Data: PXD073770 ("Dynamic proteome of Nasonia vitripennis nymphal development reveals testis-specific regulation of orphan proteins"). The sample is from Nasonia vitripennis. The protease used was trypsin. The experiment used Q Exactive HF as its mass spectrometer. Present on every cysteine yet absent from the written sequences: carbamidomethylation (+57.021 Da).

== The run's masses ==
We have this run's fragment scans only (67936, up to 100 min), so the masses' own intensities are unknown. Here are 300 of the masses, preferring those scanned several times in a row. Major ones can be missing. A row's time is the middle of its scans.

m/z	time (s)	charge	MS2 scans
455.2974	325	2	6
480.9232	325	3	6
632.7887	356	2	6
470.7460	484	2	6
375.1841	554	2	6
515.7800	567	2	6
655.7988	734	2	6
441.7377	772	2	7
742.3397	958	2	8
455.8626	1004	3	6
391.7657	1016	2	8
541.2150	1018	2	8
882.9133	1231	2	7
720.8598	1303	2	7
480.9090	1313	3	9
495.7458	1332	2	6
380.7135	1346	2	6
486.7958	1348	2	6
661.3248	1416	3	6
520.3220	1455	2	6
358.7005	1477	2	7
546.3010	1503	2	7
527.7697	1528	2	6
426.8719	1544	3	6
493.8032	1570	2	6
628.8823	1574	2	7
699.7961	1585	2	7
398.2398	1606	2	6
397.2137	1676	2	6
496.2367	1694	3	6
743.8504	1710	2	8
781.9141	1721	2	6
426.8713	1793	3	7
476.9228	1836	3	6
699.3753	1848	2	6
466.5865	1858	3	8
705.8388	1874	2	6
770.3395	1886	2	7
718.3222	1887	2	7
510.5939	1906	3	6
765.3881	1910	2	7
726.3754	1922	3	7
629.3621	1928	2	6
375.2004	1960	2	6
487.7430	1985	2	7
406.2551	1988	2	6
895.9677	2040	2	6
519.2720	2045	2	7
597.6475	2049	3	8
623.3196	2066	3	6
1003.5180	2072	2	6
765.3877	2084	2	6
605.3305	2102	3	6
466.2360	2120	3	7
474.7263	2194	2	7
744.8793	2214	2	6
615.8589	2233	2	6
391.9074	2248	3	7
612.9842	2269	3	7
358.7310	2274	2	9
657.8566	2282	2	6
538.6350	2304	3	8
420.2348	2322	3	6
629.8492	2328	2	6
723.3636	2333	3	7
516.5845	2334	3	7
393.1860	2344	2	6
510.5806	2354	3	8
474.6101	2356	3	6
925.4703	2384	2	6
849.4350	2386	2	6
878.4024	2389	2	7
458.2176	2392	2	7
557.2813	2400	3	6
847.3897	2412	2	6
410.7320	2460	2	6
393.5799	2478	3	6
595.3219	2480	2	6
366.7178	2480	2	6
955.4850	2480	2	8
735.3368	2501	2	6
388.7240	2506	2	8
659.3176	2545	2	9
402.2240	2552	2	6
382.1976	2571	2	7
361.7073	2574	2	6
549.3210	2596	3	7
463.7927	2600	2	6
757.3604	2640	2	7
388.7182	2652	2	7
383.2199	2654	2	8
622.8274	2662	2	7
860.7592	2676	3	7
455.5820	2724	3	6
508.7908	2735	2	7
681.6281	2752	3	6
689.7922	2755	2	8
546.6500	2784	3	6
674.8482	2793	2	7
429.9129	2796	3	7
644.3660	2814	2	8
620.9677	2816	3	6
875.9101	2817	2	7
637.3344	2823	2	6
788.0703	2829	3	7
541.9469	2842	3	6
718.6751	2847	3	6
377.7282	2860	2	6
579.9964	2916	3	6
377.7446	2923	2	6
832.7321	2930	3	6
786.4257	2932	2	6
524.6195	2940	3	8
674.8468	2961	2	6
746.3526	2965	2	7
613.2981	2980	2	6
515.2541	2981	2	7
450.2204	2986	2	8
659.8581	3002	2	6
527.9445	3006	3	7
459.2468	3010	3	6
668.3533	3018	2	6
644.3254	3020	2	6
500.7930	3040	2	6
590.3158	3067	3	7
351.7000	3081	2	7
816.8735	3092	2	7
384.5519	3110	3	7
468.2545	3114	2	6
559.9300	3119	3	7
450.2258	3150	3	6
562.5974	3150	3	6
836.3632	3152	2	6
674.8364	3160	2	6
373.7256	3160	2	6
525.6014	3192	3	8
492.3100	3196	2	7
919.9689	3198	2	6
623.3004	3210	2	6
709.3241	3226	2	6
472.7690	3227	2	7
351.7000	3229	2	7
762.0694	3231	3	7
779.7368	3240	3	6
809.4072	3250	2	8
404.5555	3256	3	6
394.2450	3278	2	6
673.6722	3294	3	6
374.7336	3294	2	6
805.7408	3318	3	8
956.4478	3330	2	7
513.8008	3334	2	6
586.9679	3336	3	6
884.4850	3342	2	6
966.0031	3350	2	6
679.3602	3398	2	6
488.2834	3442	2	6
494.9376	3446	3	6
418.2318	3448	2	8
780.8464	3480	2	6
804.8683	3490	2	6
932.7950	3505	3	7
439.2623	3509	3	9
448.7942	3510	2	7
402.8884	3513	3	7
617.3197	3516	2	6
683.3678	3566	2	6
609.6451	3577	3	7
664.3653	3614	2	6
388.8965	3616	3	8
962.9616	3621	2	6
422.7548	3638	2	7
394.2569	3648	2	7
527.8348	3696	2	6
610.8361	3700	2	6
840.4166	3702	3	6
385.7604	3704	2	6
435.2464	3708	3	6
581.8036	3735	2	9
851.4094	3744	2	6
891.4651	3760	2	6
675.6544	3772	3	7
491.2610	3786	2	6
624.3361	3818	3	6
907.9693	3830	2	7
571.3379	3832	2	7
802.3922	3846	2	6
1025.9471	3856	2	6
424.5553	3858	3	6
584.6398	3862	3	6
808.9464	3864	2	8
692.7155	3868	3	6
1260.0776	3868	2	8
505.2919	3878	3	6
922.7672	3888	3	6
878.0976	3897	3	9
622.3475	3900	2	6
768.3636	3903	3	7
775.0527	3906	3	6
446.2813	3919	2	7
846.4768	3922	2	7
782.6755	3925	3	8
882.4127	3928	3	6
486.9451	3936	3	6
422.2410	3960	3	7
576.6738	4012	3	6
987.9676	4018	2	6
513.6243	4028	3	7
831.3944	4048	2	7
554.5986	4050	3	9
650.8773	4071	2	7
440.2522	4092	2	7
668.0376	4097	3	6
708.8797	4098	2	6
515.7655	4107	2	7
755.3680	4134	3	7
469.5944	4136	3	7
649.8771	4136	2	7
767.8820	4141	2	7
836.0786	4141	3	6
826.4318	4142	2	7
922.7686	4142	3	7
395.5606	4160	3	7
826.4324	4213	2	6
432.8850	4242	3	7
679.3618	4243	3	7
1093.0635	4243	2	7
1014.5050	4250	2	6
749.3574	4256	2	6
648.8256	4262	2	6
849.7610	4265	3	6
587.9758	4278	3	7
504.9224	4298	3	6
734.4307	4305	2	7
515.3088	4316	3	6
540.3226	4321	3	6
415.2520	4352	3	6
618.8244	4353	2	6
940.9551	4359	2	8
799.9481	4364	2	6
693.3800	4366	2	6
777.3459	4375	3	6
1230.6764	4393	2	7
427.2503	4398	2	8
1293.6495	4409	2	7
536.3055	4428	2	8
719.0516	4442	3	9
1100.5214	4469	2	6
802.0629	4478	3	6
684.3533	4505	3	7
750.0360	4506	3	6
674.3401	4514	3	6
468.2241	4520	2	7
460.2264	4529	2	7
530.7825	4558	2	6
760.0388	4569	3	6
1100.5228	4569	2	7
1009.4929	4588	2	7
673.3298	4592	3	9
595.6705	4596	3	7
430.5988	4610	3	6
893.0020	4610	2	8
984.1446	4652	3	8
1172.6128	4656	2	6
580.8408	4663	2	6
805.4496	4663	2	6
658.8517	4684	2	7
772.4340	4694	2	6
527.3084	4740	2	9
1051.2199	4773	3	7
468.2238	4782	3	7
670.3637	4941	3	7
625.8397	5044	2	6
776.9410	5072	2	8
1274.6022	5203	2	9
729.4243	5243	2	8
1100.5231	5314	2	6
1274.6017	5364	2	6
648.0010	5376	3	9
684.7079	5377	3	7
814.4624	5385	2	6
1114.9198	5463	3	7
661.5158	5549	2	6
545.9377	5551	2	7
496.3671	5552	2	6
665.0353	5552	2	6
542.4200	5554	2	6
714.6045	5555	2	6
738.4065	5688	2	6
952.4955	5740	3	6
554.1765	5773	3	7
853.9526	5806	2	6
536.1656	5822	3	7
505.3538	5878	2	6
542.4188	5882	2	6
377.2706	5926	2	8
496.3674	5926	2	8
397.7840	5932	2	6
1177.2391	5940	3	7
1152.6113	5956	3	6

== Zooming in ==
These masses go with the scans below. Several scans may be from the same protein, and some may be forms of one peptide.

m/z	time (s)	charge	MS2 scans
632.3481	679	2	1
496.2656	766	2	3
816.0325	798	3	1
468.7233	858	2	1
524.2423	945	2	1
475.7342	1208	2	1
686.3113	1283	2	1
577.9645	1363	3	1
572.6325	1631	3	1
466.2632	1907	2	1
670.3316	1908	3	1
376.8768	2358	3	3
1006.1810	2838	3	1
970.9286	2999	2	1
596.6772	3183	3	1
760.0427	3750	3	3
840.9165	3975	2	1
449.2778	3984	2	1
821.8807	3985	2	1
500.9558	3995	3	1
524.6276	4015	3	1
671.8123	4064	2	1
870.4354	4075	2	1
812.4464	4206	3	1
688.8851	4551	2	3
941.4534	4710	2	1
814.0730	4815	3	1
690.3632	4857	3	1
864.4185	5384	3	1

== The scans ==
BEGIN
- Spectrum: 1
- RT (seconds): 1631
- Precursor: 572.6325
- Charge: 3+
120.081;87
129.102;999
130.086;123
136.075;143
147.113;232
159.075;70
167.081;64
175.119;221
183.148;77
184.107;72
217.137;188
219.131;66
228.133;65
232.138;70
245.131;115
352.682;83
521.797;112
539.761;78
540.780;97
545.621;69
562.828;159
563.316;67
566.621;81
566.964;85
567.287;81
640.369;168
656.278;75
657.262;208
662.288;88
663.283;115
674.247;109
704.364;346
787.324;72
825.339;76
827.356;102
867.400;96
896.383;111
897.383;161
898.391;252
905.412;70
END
Assignment: QMGNKDPLKPELM(+15.99)AK 60% or another sequence or form 40%
Source protein: glutamate synthase (NADH) (A0A7M7QRP9), if the peptide is right
Assigned peaks:
* 129.102 = y1-H2O
* 130.086 = y1-NH3
* 147.113 = y1
* 352.682 = y6++
* 521.797 = y9++
* 566.621 = precursor-H2O+++
* 566.964 = precursor-NH3+++
* 640.369 = y6-CH4SO
* 656.278 = b6-H2O
* 657.262 = b6-NH3
* 704.364 = y6
* 867.400 = b8-NH3

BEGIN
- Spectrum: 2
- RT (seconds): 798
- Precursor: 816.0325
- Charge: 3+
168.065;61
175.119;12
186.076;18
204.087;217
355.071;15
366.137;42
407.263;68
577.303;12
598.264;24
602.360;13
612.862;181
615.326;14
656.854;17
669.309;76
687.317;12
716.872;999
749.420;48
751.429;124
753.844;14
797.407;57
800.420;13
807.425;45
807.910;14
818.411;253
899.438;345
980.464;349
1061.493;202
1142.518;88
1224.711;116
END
Assignment: unassigned

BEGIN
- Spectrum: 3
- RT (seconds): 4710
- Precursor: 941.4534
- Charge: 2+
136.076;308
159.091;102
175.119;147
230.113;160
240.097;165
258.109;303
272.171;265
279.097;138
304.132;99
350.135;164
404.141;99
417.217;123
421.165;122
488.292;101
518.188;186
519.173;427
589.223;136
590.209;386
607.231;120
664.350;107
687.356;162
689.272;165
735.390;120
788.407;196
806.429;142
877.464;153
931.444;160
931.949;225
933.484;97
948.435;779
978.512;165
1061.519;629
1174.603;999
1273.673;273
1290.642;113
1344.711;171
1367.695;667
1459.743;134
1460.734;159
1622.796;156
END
Assignment: QEYDAVLICTGATWPR isolated at M+2 99%
Source protein: glutamate synthase (NADH) (A0A7M7QRP9)
Assigned peaks:
* 136.076 = Imm-Y
* 159.091 = Imm-W
* 175.119 = y1
* 230.113 = a2
* 240.097 = b2-H2O
* 258.109 = b2
* 272.171 = y2
* 279.097 = int YD
* 350.135 = int YDA
* 404.141 = b3-NH3
* 518.188 = b4-H2O
* 519.173 = b4-NH3
* 589.223 = b5-H2O
* 590.209 = b5-NH3
* 607.231 = b5
* 664.350 = y12-NH3++
* 687.356 = y6
* 689.272 = b6-NH3
* 788.407 = y7
* 931.444 = precursor-H2O++
* 931.949 = precursor-NH3++
* 948.435 = y8
* 1061.519 = y9
* 1174.603 = y10
* 1273.673 = y11
* 1344.711 = y12
* 1459.743 = y13
* 1460.734 = y13 iso1
* 1622.796 = y14

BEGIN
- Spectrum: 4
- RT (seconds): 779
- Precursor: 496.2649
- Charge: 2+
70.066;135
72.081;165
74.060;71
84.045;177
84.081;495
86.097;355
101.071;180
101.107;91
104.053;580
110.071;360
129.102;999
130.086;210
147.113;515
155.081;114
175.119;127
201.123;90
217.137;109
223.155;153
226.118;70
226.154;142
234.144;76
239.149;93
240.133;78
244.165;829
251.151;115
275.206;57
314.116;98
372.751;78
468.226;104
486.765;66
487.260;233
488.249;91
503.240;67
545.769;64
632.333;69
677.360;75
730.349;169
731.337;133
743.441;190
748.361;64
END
Assignment: no reliable match

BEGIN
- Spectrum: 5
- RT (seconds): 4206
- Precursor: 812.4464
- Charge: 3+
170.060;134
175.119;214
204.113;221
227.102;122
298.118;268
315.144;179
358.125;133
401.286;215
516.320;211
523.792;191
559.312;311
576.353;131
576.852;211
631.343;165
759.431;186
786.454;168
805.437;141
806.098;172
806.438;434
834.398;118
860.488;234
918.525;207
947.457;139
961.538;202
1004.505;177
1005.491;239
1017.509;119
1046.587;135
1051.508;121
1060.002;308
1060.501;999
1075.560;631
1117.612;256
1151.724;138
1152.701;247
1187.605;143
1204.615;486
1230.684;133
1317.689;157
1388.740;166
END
Assignment: KRPEFFIQAIENTTKDDIIR isolated at M+1 99%
Source protein: Mitochondrial-processing peptidase subunit alpha (100120518, A0A7M6W5R0)
Assigned peaks:
* 175.119 = y1
* 227.102 = int PE
* 401.286 = y3
* 516.320 = y4
* 523.792 = b8++
* 559.312 = b9++
* 631.343 = y5
* 759.431 = y6
* 805.437 = b6
* 806.098 = precursor-H2O+++
* 806.438 = precursor-NH3+++
* 860.488 = y7
* 918.525 = b7
* 961.538 = y8
* 1017.509 = b17++
* 1046.587 = b8
* 1075.560 = y9
* 1117.612 = b9
* 1187.605 = y10-NH3
* 1204.615 = y10
* 1230.684 = b10
* 1317.689 = y11
* 1388.740 = y12

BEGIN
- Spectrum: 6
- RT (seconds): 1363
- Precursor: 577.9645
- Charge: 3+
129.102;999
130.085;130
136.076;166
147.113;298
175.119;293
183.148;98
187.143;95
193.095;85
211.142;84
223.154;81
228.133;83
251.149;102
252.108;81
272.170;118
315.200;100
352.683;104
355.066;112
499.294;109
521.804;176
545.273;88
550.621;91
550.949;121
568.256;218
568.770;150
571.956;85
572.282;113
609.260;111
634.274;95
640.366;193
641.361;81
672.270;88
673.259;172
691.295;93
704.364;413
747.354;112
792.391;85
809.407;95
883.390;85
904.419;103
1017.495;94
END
Assignment: QM(+15.99)GNKDPLKPELM(+15.99)AK 60% or another sequence or form 40%
Source protein: glutamate synthase (NADH) (A0A7M7QRP9), if the peptide is right
Assigned peaks:
* 129.102 = y1-H2O
* 130.085 = y1-NH3
* 147.113 = y1
* 352.683 = y6++
* 521.804 = y9++
* 571.956 = precursor-H2O+++
* 572.282 = precursor-NH3+++
* 640.366 = y6-CH4SO
* 672.270 = b6-H2O
* 673.259 = b6-NH3
* 704.364 = y6
* 883.390 = b8-NH3

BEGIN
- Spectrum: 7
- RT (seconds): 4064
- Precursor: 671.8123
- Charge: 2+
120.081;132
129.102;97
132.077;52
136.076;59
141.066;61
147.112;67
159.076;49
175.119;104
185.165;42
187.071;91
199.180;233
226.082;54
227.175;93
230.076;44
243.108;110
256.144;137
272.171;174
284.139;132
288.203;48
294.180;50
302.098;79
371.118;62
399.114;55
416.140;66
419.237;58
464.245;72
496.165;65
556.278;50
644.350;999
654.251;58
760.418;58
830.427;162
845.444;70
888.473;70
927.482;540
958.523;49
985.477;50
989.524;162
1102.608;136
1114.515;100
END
Assignment: ADDNPWPQFPR 99%
Source protein: glutamate synthase (NADH) (A0A7M7QRP9)
Assigned peaks:
* 120.081 = Imm-F
* 159.076 = a2
* 175.119 = y1
* 187.071 = b2
* 230.076 = int DN
* 256.144 = int PW-CO
* 272.171 = y2
* 284.139 = int PW
* 302.098 = b3
* 399.114 = b4-NH3
* 416.140 = b4
* 419.237 = y3
* 464.245 = y7++
* 496.165 = b5-NH3
* 644.350 = y5
* 830.427 = y6
* 927.482 = y7

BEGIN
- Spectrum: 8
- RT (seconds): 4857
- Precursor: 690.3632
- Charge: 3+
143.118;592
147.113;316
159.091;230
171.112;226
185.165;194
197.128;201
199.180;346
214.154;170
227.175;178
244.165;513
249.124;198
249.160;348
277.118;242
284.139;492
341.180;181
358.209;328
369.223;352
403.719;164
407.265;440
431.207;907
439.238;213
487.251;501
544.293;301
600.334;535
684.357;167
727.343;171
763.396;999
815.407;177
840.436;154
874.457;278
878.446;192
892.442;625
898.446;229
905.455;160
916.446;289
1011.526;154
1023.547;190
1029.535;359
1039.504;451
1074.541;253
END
Assignment: QLQGIHFAVSFLEHWQK isolated at M+1 50% or another sequence or form 50%
Source protein: glutamate synthase (NADH) (A0A7M7QRP9), if the peptide is right
Assigned peaks:
* 147.113 = y1
* 159.091 = Imm-W
* 214.154 = a2
* 403.719 = b7-H2O++
* 439.238 = b8-H2O++
* 684.357 = precursor-NH3+++
* 727.343 = y5
* 840.436 = y6
* 878.446 = b8-NH3
* 905.455 = y15-NH3++
* 1074.541 = y8

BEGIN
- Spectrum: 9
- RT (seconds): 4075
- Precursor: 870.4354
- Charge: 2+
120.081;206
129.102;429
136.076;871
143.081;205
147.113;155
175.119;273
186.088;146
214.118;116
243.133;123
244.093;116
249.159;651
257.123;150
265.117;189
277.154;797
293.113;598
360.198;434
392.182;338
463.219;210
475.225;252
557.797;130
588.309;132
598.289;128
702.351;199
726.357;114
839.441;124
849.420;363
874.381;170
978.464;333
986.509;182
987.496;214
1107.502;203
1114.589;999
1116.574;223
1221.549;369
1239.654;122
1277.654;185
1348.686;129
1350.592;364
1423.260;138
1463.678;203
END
Assignment: YEVAYPSGISHFLEK 90%
Source protein: Mitochondrial-processing peptidase subunit alpha (100120518, A0A7M6W5R0)
Assigned peaks:
* 120.081 = Imm-F
* 129.102 = y1-H2O
* 136.076 = Imm-Y
* 147.113 = y1
* 265.117 = a2
* 293.113 = b2
* 392.182 = b3
* 463.219 = b4
* 557.797 = y10++
* 1114.589 = y10
* 1277.654 = y11
* 1348.686 = y12
Looks chimeric with: LYIENEEFNIDGQR, charge 2, m/z 870.41; its peaks: y1 175.119, b2 277.154, y3 360.198, y4 475.225, y5 588.309, y6 702.351, y7 849.420, y8 978.464, y9 1107.502, y10 1221.549, y11 1350.592, y12 1463.678

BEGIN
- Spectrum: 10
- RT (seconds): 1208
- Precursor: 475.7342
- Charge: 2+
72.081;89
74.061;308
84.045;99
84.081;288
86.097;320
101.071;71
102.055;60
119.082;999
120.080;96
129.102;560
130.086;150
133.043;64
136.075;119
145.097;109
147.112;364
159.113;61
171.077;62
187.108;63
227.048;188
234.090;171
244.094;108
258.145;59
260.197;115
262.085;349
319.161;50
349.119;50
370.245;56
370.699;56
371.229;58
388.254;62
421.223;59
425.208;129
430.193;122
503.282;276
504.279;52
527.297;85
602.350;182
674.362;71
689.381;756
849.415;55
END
Assignment: TCSVDQIK 99%
Source protein: Tetraspanin (100117457, A0A7M7HIT4)
Assigned peaks:
* 72.081 = Imm-V
* 74.061 = a1
* 84.045 = Imm-Q-NH3
* 84.081 = Imm-K-NH3
* 86.097 = Imm-L/I
* 101.071 = Imm-Q
* 129.102 = y1-H2O
* 130.086 = y1-NH3
* 133.043 = Imm-C(cam)
* 147.112 = y1
* 159.113 = int SV-CO
* 187.108 = int SV
* 234.090 = a2
* 244.094 = int DQ
* 260.197 = y2
* 262.085 = b2
* 349.119 = b3
* 370.245 = y3-H2O
* 371.229 = y3-NH3
* 388.254 = y3
* 425.208 = y7++
* 430.193 = int SVDQ
* 503.282 = y4
* 602.350 = y5
* 689.381 = y6
* 849.415 = y7

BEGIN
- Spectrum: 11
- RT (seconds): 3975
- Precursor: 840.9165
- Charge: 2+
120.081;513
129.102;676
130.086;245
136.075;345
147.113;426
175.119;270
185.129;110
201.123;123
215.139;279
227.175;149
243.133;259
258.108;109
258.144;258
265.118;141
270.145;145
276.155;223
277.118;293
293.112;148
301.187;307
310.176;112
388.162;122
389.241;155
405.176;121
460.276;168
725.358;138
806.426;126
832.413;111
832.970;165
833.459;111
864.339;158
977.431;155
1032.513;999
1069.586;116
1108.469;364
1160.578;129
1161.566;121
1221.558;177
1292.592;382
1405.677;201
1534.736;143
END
Assignment: SFQDRDDIMLALEK 99%
Source protein: Mitochondrial-processing peptidase subunit alpha (100120518, A0A7M6W5R0)
Assigned peaks:
* 120.081 = Imm-F
* 129.102 = y1-H2O
* 130.086 = y1-NH3
* 147.113 = y1
* 258.144 = y2-H2O
* 276.155 = y2
* 389.241 = y3
* 460.276 = y4
* 864.339 = b7
* 977.431 = b8
* 1108.469 = b9
* 1221.558 = b10
* 1292.592 = b11
* 1405.677 = b12

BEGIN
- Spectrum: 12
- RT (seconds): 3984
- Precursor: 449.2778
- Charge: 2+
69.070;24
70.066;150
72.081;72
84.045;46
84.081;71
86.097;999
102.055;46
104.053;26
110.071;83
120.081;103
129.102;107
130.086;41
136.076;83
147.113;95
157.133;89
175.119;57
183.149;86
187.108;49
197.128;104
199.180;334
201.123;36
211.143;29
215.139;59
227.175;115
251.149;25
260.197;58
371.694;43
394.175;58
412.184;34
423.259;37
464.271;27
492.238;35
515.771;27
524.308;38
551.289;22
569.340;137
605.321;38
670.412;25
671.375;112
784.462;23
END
Assignment: ILFTYLK 99%
Source protein: Mitochondrial-processing peptidase subunit alpha (100120518, A0A7M6W5R0)
Assigned peaks:
* 84.081 = Imm-K-NH3
* 86.097 = Imm-L/I
* 120.081 = Imm-F
* 129.102 = y1-H2O
* 130.086 = y1-NH3
* 136.076 = Imm-Y
* 147.113 = y1
* 199.180 = a2
* 227.175 = b2
* 260.197 = y2
* 394.175 = int FTY-H2O
* 412.184 = int FTY
* 423.259 = y3
* 524.308 = y4
* 671.375 = y5
* 784.462 = y6

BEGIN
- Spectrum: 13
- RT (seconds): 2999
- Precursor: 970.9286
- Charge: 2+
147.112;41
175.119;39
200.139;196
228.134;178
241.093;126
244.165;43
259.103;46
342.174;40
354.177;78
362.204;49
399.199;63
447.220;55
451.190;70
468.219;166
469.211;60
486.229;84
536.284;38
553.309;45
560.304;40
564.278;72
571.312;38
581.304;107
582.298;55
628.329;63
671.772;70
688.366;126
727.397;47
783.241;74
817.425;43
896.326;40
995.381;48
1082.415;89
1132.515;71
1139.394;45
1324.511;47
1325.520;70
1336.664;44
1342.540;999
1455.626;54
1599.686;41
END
Assignment: NINGSIPYSCCDINEGK 99%
Source protein: Tetraspanin (100117457, A0A7M7HIT4)
Assigned peaks:
* 147.112 = y1
* 200.139 = a2
* 228.134 = b2
* 241.093 = int NGS-H2O
* 259.103 = int NGS
* 342.174 = b3
* 399.199 = b4
* 447.220 = y4
* 468.219 = b5-H2O
* 486.229 = b5
* 560.304 = y5
* 581.304 = b6-H2O
* 671.772 = y11++
* 783.241 = int PYSCCD
* 995.381 = y8
* 1082.415 = y9
* 1325.520 = y11-NH3
* 1342.540 = y11
* 1455.626 = y12
* 1599.686 = y14

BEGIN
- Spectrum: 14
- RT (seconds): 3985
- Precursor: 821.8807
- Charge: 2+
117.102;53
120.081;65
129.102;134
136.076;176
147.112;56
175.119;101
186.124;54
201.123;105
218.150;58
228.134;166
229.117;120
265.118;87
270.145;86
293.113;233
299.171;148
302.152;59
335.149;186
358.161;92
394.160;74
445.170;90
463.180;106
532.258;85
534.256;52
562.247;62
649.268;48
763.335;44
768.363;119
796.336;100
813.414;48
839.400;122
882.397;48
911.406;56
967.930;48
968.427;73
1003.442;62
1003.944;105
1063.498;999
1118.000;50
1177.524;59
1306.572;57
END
Assignment: YETSVPGIFAAGDCR 99%
Source protein: glutamate synthase (NADH) (A0A7M7QRP9)
Assigned peaks:
* 120.081 = Imm-F
* 136.076 = Imm-Y
* 175.119 = y1
* 265.118 = a2
* 293.113 = b2
* 335.149 = y2
* 394.160 = b3
* 463.180 = b4-H2O
* 532.258 = y10++
* 562.247 = b5-H2O
* 649.268 = y6
* 796.336 = y7
* 1063.498 = y10

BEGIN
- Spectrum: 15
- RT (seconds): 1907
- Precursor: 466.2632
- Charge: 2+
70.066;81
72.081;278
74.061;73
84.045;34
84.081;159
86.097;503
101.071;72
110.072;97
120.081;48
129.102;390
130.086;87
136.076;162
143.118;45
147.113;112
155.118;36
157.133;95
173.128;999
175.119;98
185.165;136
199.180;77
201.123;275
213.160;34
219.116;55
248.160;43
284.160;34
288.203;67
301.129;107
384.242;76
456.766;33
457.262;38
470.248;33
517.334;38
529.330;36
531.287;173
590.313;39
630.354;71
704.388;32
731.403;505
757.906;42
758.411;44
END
Assignment: TVTVNELR 99%
Source protein: glutamate synthase (NADH) (A0A7M7QRP9)
Assigned peaks:
* 72.081 = Imm-V
* 74.061 = a1
* 84.045 = Imm-E-H2O
* 86.097 = Imm-L/I
* 173.128 = a2
* 175.119 = y1
* 201.123 = b2
* 284.160 = b3-H2O
* 288.203 = y2
* 457.262 = precursor-H2O++
* 531.287 = y4
* 630.354 = y5
* 731.403 = y6

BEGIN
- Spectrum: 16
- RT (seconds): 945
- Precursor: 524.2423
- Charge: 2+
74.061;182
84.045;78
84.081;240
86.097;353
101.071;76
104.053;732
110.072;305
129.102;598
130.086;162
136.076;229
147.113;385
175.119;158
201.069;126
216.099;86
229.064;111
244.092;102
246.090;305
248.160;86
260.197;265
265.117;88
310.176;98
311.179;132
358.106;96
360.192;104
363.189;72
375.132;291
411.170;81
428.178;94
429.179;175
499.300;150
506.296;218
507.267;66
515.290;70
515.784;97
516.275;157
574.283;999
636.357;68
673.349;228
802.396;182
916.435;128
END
Assignment: MNEVPNSEK 99%
Source protein: glutamate synthase (NADH) (A0A7M7QRP9)
Assigned peaks:
* 84.045 = Imm-E-H2O
* 84.081 = Imm-K-NH3
* 104.053 = Imm-M
* 129.102 = y1-H2O
* 130.086 = y1-NH3
* 147.113 = y1
* 216.099 = int NE-CO
* 229.064 = b2-NH3
* 244.092 = int NE
* 246.090 = b2
* 358.106 = b3-NH3
* 363.189 = y3
* 375.132 = b3
* 428.178 = int PNSE
* 574.283 = y5
* 673.349 = y6
* 802.396 = y7
* 916.435 = y8

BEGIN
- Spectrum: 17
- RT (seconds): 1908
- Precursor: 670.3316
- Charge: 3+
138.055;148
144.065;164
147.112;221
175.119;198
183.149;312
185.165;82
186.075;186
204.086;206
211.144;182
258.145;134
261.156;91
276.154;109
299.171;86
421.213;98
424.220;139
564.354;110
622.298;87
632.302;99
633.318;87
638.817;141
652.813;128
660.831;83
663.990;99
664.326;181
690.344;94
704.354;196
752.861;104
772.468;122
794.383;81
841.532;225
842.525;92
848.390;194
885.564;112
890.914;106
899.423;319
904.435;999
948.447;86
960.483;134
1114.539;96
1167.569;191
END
Assignment: unidentified

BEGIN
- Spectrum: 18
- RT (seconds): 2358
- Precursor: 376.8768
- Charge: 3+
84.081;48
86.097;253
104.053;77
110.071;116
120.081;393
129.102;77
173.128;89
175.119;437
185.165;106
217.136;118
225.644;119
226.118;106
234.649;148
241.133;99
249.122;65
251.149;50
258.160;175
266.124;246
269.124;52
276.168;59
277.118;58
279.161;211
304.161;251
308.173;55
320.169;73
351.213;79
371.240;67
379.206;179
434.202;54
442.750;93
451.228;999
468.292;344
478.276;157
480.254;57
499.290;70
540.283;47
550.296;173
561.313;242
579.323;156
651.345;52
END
Assignment: AGHLVTVFER 99%
Source protein: glutamate synthase (NADH) (A0A7M7QRP9)
Assigned peaks:
* 86.097 = Imm-L/I
* 110.071 = Imm-H
* 120.081 = Imm-F
* 175.119 = y1
* 226.118 = y3++
* 249.122 = int FE-CO
* 251.149 = int HL
* 266.124 = b3
* 277.118 = int FE
* 304.161 = y2
* 308.173 = int GHL
* 351.213 = a4
* 379.206 = b4
* 434.202 = y3-NH3
* 451.228 = y3
* 478.276 = b5
* 550.296 = y4
* 561.313 = b6-H2O
* 579.323 = b6
* 651.345 = y5

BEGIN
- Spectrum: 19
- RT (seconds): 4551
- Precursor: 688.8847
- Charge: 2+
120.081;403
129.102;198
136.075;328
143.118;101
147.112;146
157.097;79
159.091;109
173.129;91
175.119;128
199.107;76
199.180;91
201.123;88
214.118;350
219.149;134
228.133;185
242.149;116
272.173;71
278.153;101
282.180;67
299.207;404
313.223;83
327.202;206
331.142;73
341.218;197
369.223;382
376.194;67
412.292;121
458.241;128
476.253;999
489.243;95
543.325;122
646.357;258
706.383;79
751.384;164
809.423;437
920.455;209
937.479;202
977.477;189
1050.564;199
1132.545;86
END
Assignment: VGGLLQYGIPTMK 99%
Source protein: glutamate synthase (NADH) (A0A7M7QRP9)
Assigned peaks:
* 129.102 = a2
* 136.075 = Imm-Y
* 147.112 = y1
* 157.097 = b2
* 199.107 = int PT
* 214.118 = b3
* 228.133 = int GGL
* 242.149 = int LQ
* 278.153 = y2
* 299.207 = a4
* 327.202 = b4
* 341.218 = int GGLL
* 458.241 = y4-H2O
* 476.253 = y4
* 646.357 = y6
* 809.423 = y7
* 920.455 = y8-NH3
* 937.479 = y8
* 1050.564 = y9

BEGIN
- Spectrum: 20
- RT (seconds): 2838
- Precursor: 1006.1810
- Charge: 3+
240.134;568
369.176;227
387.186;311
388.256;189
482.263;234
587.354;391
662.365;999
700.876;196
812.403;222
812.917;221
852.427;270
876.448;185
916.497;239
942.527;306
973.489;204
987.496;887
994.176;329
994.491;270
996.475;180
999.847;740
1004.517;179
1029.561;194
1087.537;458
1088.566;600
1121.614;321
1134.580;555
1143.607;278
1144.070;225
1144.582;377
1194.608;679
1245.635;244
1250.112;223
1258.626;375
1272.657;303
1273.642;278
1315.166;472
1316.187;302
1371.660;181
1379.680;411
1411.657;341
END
Assignment: unassigned
A peptide near this m/z would explain some peaks: EKELQTLNENLSSEKENNNTIAQQIK, charge 3, m/z 1005.85; its peaks: b3 387.186, y3 388.256, y5 587.354, y10 1143.607, y11 1272.657

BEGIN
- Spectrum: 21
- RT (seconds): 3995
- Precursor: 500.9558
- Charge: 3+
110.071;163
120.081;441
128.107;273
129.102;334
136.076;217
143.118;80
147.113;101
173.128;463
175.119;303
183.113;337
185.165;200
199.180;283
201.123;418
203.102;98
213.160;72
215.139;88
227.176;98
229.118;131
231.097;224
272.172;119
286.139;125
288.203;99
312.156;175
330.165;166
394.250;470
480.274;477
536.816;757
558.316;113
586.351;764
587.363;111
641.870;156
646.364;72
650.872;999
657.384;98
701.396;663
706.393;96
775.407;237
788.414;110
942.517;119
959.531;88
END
Assignment: VTEVLGDIVFRPR 99%
Source protein: Mitochondrial-processing peptidase subunit alpha (100120518, A0A7M6W5R0)
Assigned peaks:
* 120.081 = Imm-F
* 173.128 = a2
* 175.119 = y1
* 183.113 = b2-H2O
* 185.165 = int VL-CO
* 201.123 = b2
* 203.102 = int TE-CO
* 213.160 = int VL
* 229.118 = int EV
* 231.097 = int TE
* 272.172 = y2
* 286.139 = int LGD
* 312.156 = b3-H2O
* 330.165 = b3
* 394.250 = y6++
* 480.274 = y8++
* 536.816 = y9++
* 558.316 = y4-NH3
* 586.351 = y10++
* 641.870 = y11-H2O++
* 650.872 = y11++
* 657.384 = y5-NH3
* 701.396 = y12++
* 942.517 = y8-NH3

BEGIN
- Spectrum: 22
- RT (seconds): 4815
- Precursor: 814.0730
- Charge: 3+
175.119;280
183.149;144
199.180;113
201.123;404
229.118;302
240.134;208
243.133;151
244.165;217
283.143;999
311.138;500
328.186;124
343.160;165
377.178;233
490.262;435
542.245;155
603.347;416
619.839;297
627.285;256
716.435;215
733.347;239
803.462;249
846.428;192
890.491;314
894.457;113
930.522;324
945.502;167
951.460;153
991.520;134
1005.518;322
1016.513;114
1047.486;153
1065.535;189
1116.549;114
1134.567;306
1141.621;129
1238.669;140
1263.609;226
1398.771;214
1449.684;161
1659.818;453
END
Assignment: YFVDQKPIWEEDSSLIISDR 99%
Source protein: Mitochondrial-processing peptidase subunit alpha (100120518, A0A7M6W5R0)
Assigned peaks:
* 175.119 = y1
* 201.123 = int SL
* 283.143 = a2
* 311.138 = b2
* 343.160 = int VDQ
* 377.178 = y3
* 490.262 = y4
* 603.347 = y5
* 716.435 = y6
* 803.462 = y7
* 890.491 = y8
* 894.457 = y15++
* 991.520 = b8
* 1005.518 = y9
* 1065.535 = y18++
* 1116.549 = y10-H2O
* 1134.567 = y10
* 1263.609 = y11
* 1449.684 = y12
* 1659.818 = y14

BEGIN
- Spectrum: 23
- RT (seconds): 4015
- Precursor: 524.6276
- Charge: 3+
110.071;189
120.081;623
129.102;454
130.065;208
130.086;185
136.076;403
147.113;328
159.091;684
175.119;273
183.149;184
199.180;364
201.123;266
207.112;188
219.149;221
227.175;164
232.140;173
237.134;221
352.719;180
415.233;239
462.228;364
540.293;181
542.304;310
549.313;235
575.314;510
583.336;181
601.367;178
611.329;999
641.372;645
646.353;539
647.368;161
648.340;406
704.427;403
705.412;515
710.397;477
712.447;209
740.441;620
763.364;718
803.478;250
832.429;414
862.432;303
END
Assignment: RGQSLVVWAITEGR 99%
Source protein: glutamate synthase (NADH) (A0A7M7QRP9)
Assigned peaks:
* 159.091 = Imm-W
* 175.119 = y1
* 232.140 = y2
* 462.228 = y4
* 542.304 = b5
* 575.314 = y5
* 641.372 = b6
* 646.353 = y6
* 712.447 = a7
* 740.441 = b7
* 832.429 = y7
Looks chimeric with: HVVFGAVVDGMDVVK, charge 3, m/z 524.61; its peaks: y1 147.113, b2 237.134, b5 540.293, b6 611.329, y6 648.340, b7 710.397, y7 763.364, y8 862.432

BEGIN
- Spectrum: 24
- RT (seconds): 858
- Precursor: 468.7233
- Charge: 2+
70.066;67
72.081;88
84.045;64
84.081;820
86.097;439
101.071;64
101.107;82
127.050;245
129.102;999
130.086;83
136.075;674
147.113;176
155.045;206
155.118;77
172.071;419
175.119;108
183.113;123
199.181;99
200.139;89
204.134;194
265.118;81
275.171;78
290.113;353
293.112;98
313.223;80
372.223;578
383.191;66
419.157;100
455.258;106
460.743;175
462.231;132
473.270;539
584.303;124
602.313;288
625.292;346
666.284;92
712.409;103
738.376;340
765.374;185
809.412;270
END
Assignment: GNYETPAGK 99%
Source protein: glutamate synthase (NADH) (A0A7M7QRP9)
Assigned peaks:
* 70.066 = Imm-P
* 84.045 = Imm-E-H2O
* 84.081 = Imm-K-NH3
* 101.107 = Imm-K
* 129.102 = y1-H2O
* 130.086 = y1-NH3
* 136.075 = Imm-Y
* 147.113 = y1
* 155.045 = b2-NH3
* 172.071 = b2
* 204.134 = y2
* 265.118 = int YE-CO
* 275.171 = y3
* 293.112 = int YE
* 372.223 = y4
* 383.191 = y7++
* 455.258 = y5-H2O
* 473.270 = y5
* 584.303 = y6-H2O
* 602.313 = y6
* 765.374 = y7
Looks chimeric with: KAIYEASR, charge 2, m/z 469.26; its peaks: y1 175.119, b2 200.139, b3 313.223, y4 462.231, y5 625.292, y6 738.376, y7 809.412

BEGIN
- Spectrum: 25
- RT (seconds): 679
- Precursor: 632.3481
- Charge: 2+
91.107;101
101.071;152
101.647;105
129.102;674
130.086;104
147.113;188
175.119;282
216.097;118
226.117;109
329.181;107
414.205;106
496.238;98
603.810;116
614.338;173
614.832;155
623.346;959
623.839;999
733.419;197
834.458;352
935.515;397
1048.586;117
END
Assignment: QSLTTTTAANKK 90%
Source protein: Patronin (A0A7M7Q3F1)
Assigned peaks:
* 101.071 = a1
* 129.102 = y1-H2O
* 130.086 = y1-NH3
* 147.113 = y1
* 216.097 = b2
* 329.181 = b3
* 623.346 = precursor-H2O++
* 623.839 = precursor-NH3++
* 733.419 = y7
* 834.458 = y8
* 935.515 = y9
* 1048.586 = y10

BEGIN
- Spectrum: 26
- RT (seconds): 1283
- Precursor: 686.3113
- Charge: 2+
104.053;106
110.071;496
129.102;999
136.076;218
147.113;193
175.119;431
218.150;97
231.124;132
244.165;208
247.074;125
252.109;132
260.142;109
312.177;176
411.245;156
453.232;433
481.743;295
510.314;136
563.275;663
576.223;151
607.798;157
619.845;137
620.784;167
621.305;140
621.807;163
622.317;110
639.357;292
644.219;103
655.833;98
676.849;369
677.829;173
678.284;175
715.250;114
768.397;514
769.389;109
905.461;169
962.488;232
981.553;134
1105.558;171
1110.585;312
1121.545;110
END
Assignment: MDYGHEEVVHR 99%
Source protein: glutamate synthase (NADH) (A0A7M7QRP9)
Assigned peaks:
* 104.053 = Imm-M
* 110.071 = Imm-H
* 136.076 = Imm-Y
* 175.119 = y1
* 247.074 = b2
* 312.177 = y2
* 411.245 = y3
* 453.232 = y7++
* 481.743 = y8++
* 510.314 = y4
* 563.275 = y9++
* 620.784 = y10++
* 639.357 = y5
* 715.250 = b6-H2O
* 768.397 = y6
* 905.461 = y7
* 962.488 = y8

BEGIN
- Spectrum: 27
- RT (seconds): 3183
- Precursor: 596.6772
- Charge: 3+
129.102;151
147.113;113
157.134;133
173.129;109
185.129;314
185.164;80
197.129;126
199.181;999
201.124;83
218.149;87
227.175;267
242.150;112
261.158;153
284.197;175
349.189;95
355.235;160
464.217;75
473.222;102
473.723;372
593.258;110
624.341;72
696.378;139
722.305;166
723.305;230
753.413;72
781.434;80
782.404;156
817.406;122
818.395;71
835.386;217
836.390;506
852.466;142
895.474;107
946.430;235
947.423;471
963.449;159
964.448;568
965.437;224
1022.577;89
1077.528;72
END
Assignment: IAVIGSGPAGLAAAHQLNK 99%
Source protein: glutamate synthase (NADH) (A0A7M7QRP9)
Assigned peaks:
* 129.102 = y1-H2O
* 147.113 = y1
* 157.134 = a2
* 185.129 = b2
* 261.158 = y2
* 284.197 = b3
* 624.341 = y13++
* 696.378 = y15++
* 781.434 = y7
* 852.466 = y8
* 1022.577 = y10
Looks chimeric with: LIQLEEDMAK, charge 2, m/z 595.31; its peaks: y2 218.149, b2 227.175, y3 349.189, b3 355.235, y4 464.217, y5 593.258, y6 722.305, y7 835.386, y8 963.449

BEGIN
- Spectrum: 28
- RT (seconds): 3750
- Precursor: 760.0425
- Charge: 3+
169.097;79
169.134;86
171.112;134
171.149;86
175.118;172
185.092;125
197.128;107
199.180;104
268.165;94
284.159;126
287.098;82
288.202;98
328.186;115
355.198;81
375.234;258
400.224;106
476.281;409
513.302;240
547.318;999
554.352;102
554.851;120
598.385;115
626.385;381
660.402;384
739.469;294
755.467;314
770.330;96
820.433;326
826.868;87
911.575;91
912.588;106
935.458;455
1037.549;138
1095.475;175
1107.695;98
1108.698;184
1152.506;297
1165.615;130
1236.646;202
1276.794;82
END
Assignment: GKDVIIIGGGDTGCDCIATSLR 99%
Source protein: glutamate synthase (NADH) (A0A7M7QRP9)
Assigned peaks:
* 169.097 = b2-NH3
* 171.112 = int IG
* 175.118 = y1
* 287.098 = int GGGD
* 288.202 = y2
* 328.186 = int DVI
* 375.234 = y3
* 476.281 = y4
* 513.302 = b5
* 547.318 = y5
* 626.385 = b6
* 660.402 = y6
* 739.469 = b7
* 770.330 = y15++
* 820.433 = y7
* 826.868 = y16++
* 935.458 = y8
* 1152.506 = y10
* 1165.615 = b13-H2O
Looks chimeric with: SPVAQDVDLTYIAK, charge 2, m/z 760.40; its peaks: b2 185.092, b3 284.159, b4 355.198, y9 1037.549, y11 1236.646

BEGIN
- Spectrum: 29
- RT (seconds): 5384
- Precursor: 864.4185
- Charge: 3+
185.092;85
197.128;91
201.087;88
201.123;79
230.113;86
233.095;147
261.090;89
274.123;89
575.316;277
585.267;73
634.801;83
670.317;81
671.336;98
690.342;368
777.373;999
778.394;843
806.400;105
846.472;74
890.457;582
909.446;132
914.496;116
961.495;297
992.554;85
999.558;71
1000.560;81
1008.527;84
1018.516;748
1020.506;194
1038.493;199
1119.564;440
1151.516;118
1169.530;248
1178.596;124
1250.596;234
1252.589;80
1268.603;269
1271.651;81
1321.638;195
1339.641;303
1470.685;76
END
Assignment: EMAEVIVHEMVAMTGALSDSELAR isolated at M+2 98%
Source protein: Mitochondrial-processing peptidase subunit alpha (100120518, A0A7M6W5R0)
Assigned peaks:
* 201.087 = int AE
* 201.123 = int LS
* 230.113 = int TGA
* 233.095 = a2
* 261.090 = b2
* 575.316 = y5
* 585.267 = b10++
* 634.801 = b11++
* 670.317 = b12++
* 690.342 = y6
* 777.373 = y7
* 890.457 = y8
* 909.446 = b8
* 961.495 = y9
* 1018.516 = y10
* 1038.493 = b9
* 1119.564 = y11
* 1151.516 = b10-H2O
* 1169.530 = b10
* 1250.596 = y12
* 1268.603 = b11
* 1321.638 = y13
* 1339.641 = b12
* 1470.685 = b13

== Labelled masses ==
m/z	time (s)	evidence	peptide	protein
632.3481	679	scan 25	QSLTTTTAANKK	Patronin (A0A7M7Q3F1)
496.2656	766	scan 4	not assigned	-
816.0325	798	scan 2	not assigned	-
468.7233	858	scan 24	GNYETPAGK	glutamate synthase (NADH) (A0A7M7QRP9)
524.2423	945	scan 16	MNEVPNSEK	glutamate synthase (NADH) (A0A7M7QRP9)
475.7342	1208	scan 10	TCSVDQIK	Tetraspanin (A0A7M7HIT4)
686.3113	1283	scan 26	MDYGHEEVVHR	glutamate synthase (NADH) (A0A7M7QRP9)
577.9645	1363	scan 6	QM(+15.99)GNKDPLKPELM(+15.99)AK (uncertain)	glutamate synthase (NADH) (A0A7M7QRP9), if the peptide is right
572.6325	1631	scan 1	QMGNKDPLKPELM(+15.99)AK (uncertain)	glutamate synthase (NADH) (A0A7M7QRP9), if the peptide is right
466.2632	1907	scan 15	TVTVNELR	glutamate synthase (NADH) (A0A7M7QRP9)
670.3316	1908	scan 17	not assigned	-
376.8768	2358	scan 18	AGHLVTVFER	glutamate synthase (NADH) (A0A7M7QRP9)
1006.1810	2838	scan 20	not assigned	-
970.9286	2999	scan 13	NINGSIPYSCCDINEGK	Tetraspanin (A0A7M7HIT4)
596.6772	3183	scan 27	IAVIGSGPAGLAAAHQLNK	glutamate synthase (NADH) (A0A7M7QRP9)
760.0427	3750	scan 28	GKDVIIIGGGDTGCDCIATSLR	glutamate synthase (NADH) (A0A7M7QRP9)
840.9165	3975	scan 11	SFQDRDDIMLALEK	Mitochondrial-processing peptidase subunit alpha (A0A7M6W5R0)
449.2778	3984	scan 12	ILFTYLK	Mitochondrial-processing peptidase subunit alpha (A0A7M6W5R0)
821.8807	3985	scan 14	YETSVPGIFAAGDCR	glutamate synthase (NADH) (A0A7M7QRP9)
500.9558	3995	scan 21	VTEVLGDIVFRPR	Mitochondrial-processing peptidase subunit alpha (A0A7M6W5R0)
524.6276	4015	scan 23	RGQSLVVWAITEGR	glutamate synthase (NADH) (A0A7M7QRP9)
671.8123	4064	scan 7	ADDNPWPQFPR	glutamate synthase (NADH) (A0A7M7QRP9)
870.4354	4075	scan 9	YEVAYPSGISHFLEK	Mitochondrial-processing peptidase subunit alpha (A0A7M6W5R0)
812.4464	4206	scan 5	KRPEFFIQAIENTTKDDIIR isolated at M+1	Mitochondrial-processing peptidase subunit alpha (A0A7M6W5R0)
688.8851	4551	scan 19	VGGLLQYGIPTMK	glutamate synthase (NADH) (A0A7M7QRP9)
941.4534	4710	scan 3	QEYDAVLICTGATWPR isolated at M+2	glutamate synthase (NADH) (A0A7M7QRP9)
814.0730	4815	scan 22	YFVDQKPIWEEDSSLIISDR	Mitochondrial-processing peptidase subunit alpha (A0A7M6W5R0)
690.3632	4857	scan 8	QLQGIHFAVSFLEHWQK isolated at M+1 (uncertain)	glutamate synthase (NADH) (A0A7M7QRP9), if the peptide is right
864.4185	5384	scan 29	EMAEVIVHEMVAMTGALSDSELAR isolated at M+2	Mitochondrial-processing peptidase subunit alpha (A0A7M6W5R0)

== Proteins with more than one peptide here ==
- Scans 3, 7, 14, 15, 16, 18, 19, 23, 24, 26, 27 and 28: 12 peptides of glutamate synthase (NADH) (A0A7M7QRP9). These scans cover residues 1723-1751, 1755-1767, 1796-1819, 1860-1881, 1901-1911, 1915-1925, 1968-1976 and 2008-2045 of its 2075 residues. Scans 1, 6 and 8 may belong here too.
- Scans 5, 9, 11, 12, 21, 22 and 29: 7 peptides of Mitochondrial-processing peptidase subunit alpha (100120518, A0A7M6W5R0). These scans cover residues 107-121, 129-142, 170-182, 244-250, 277-296, 417-440 and 474-493 of its 542 residues.
- Scans 10 and 13: 2 peptides of Tetraspanin (100117457, A0A7M7HIT4). These scans cover residues 161-185 of its 240 residues.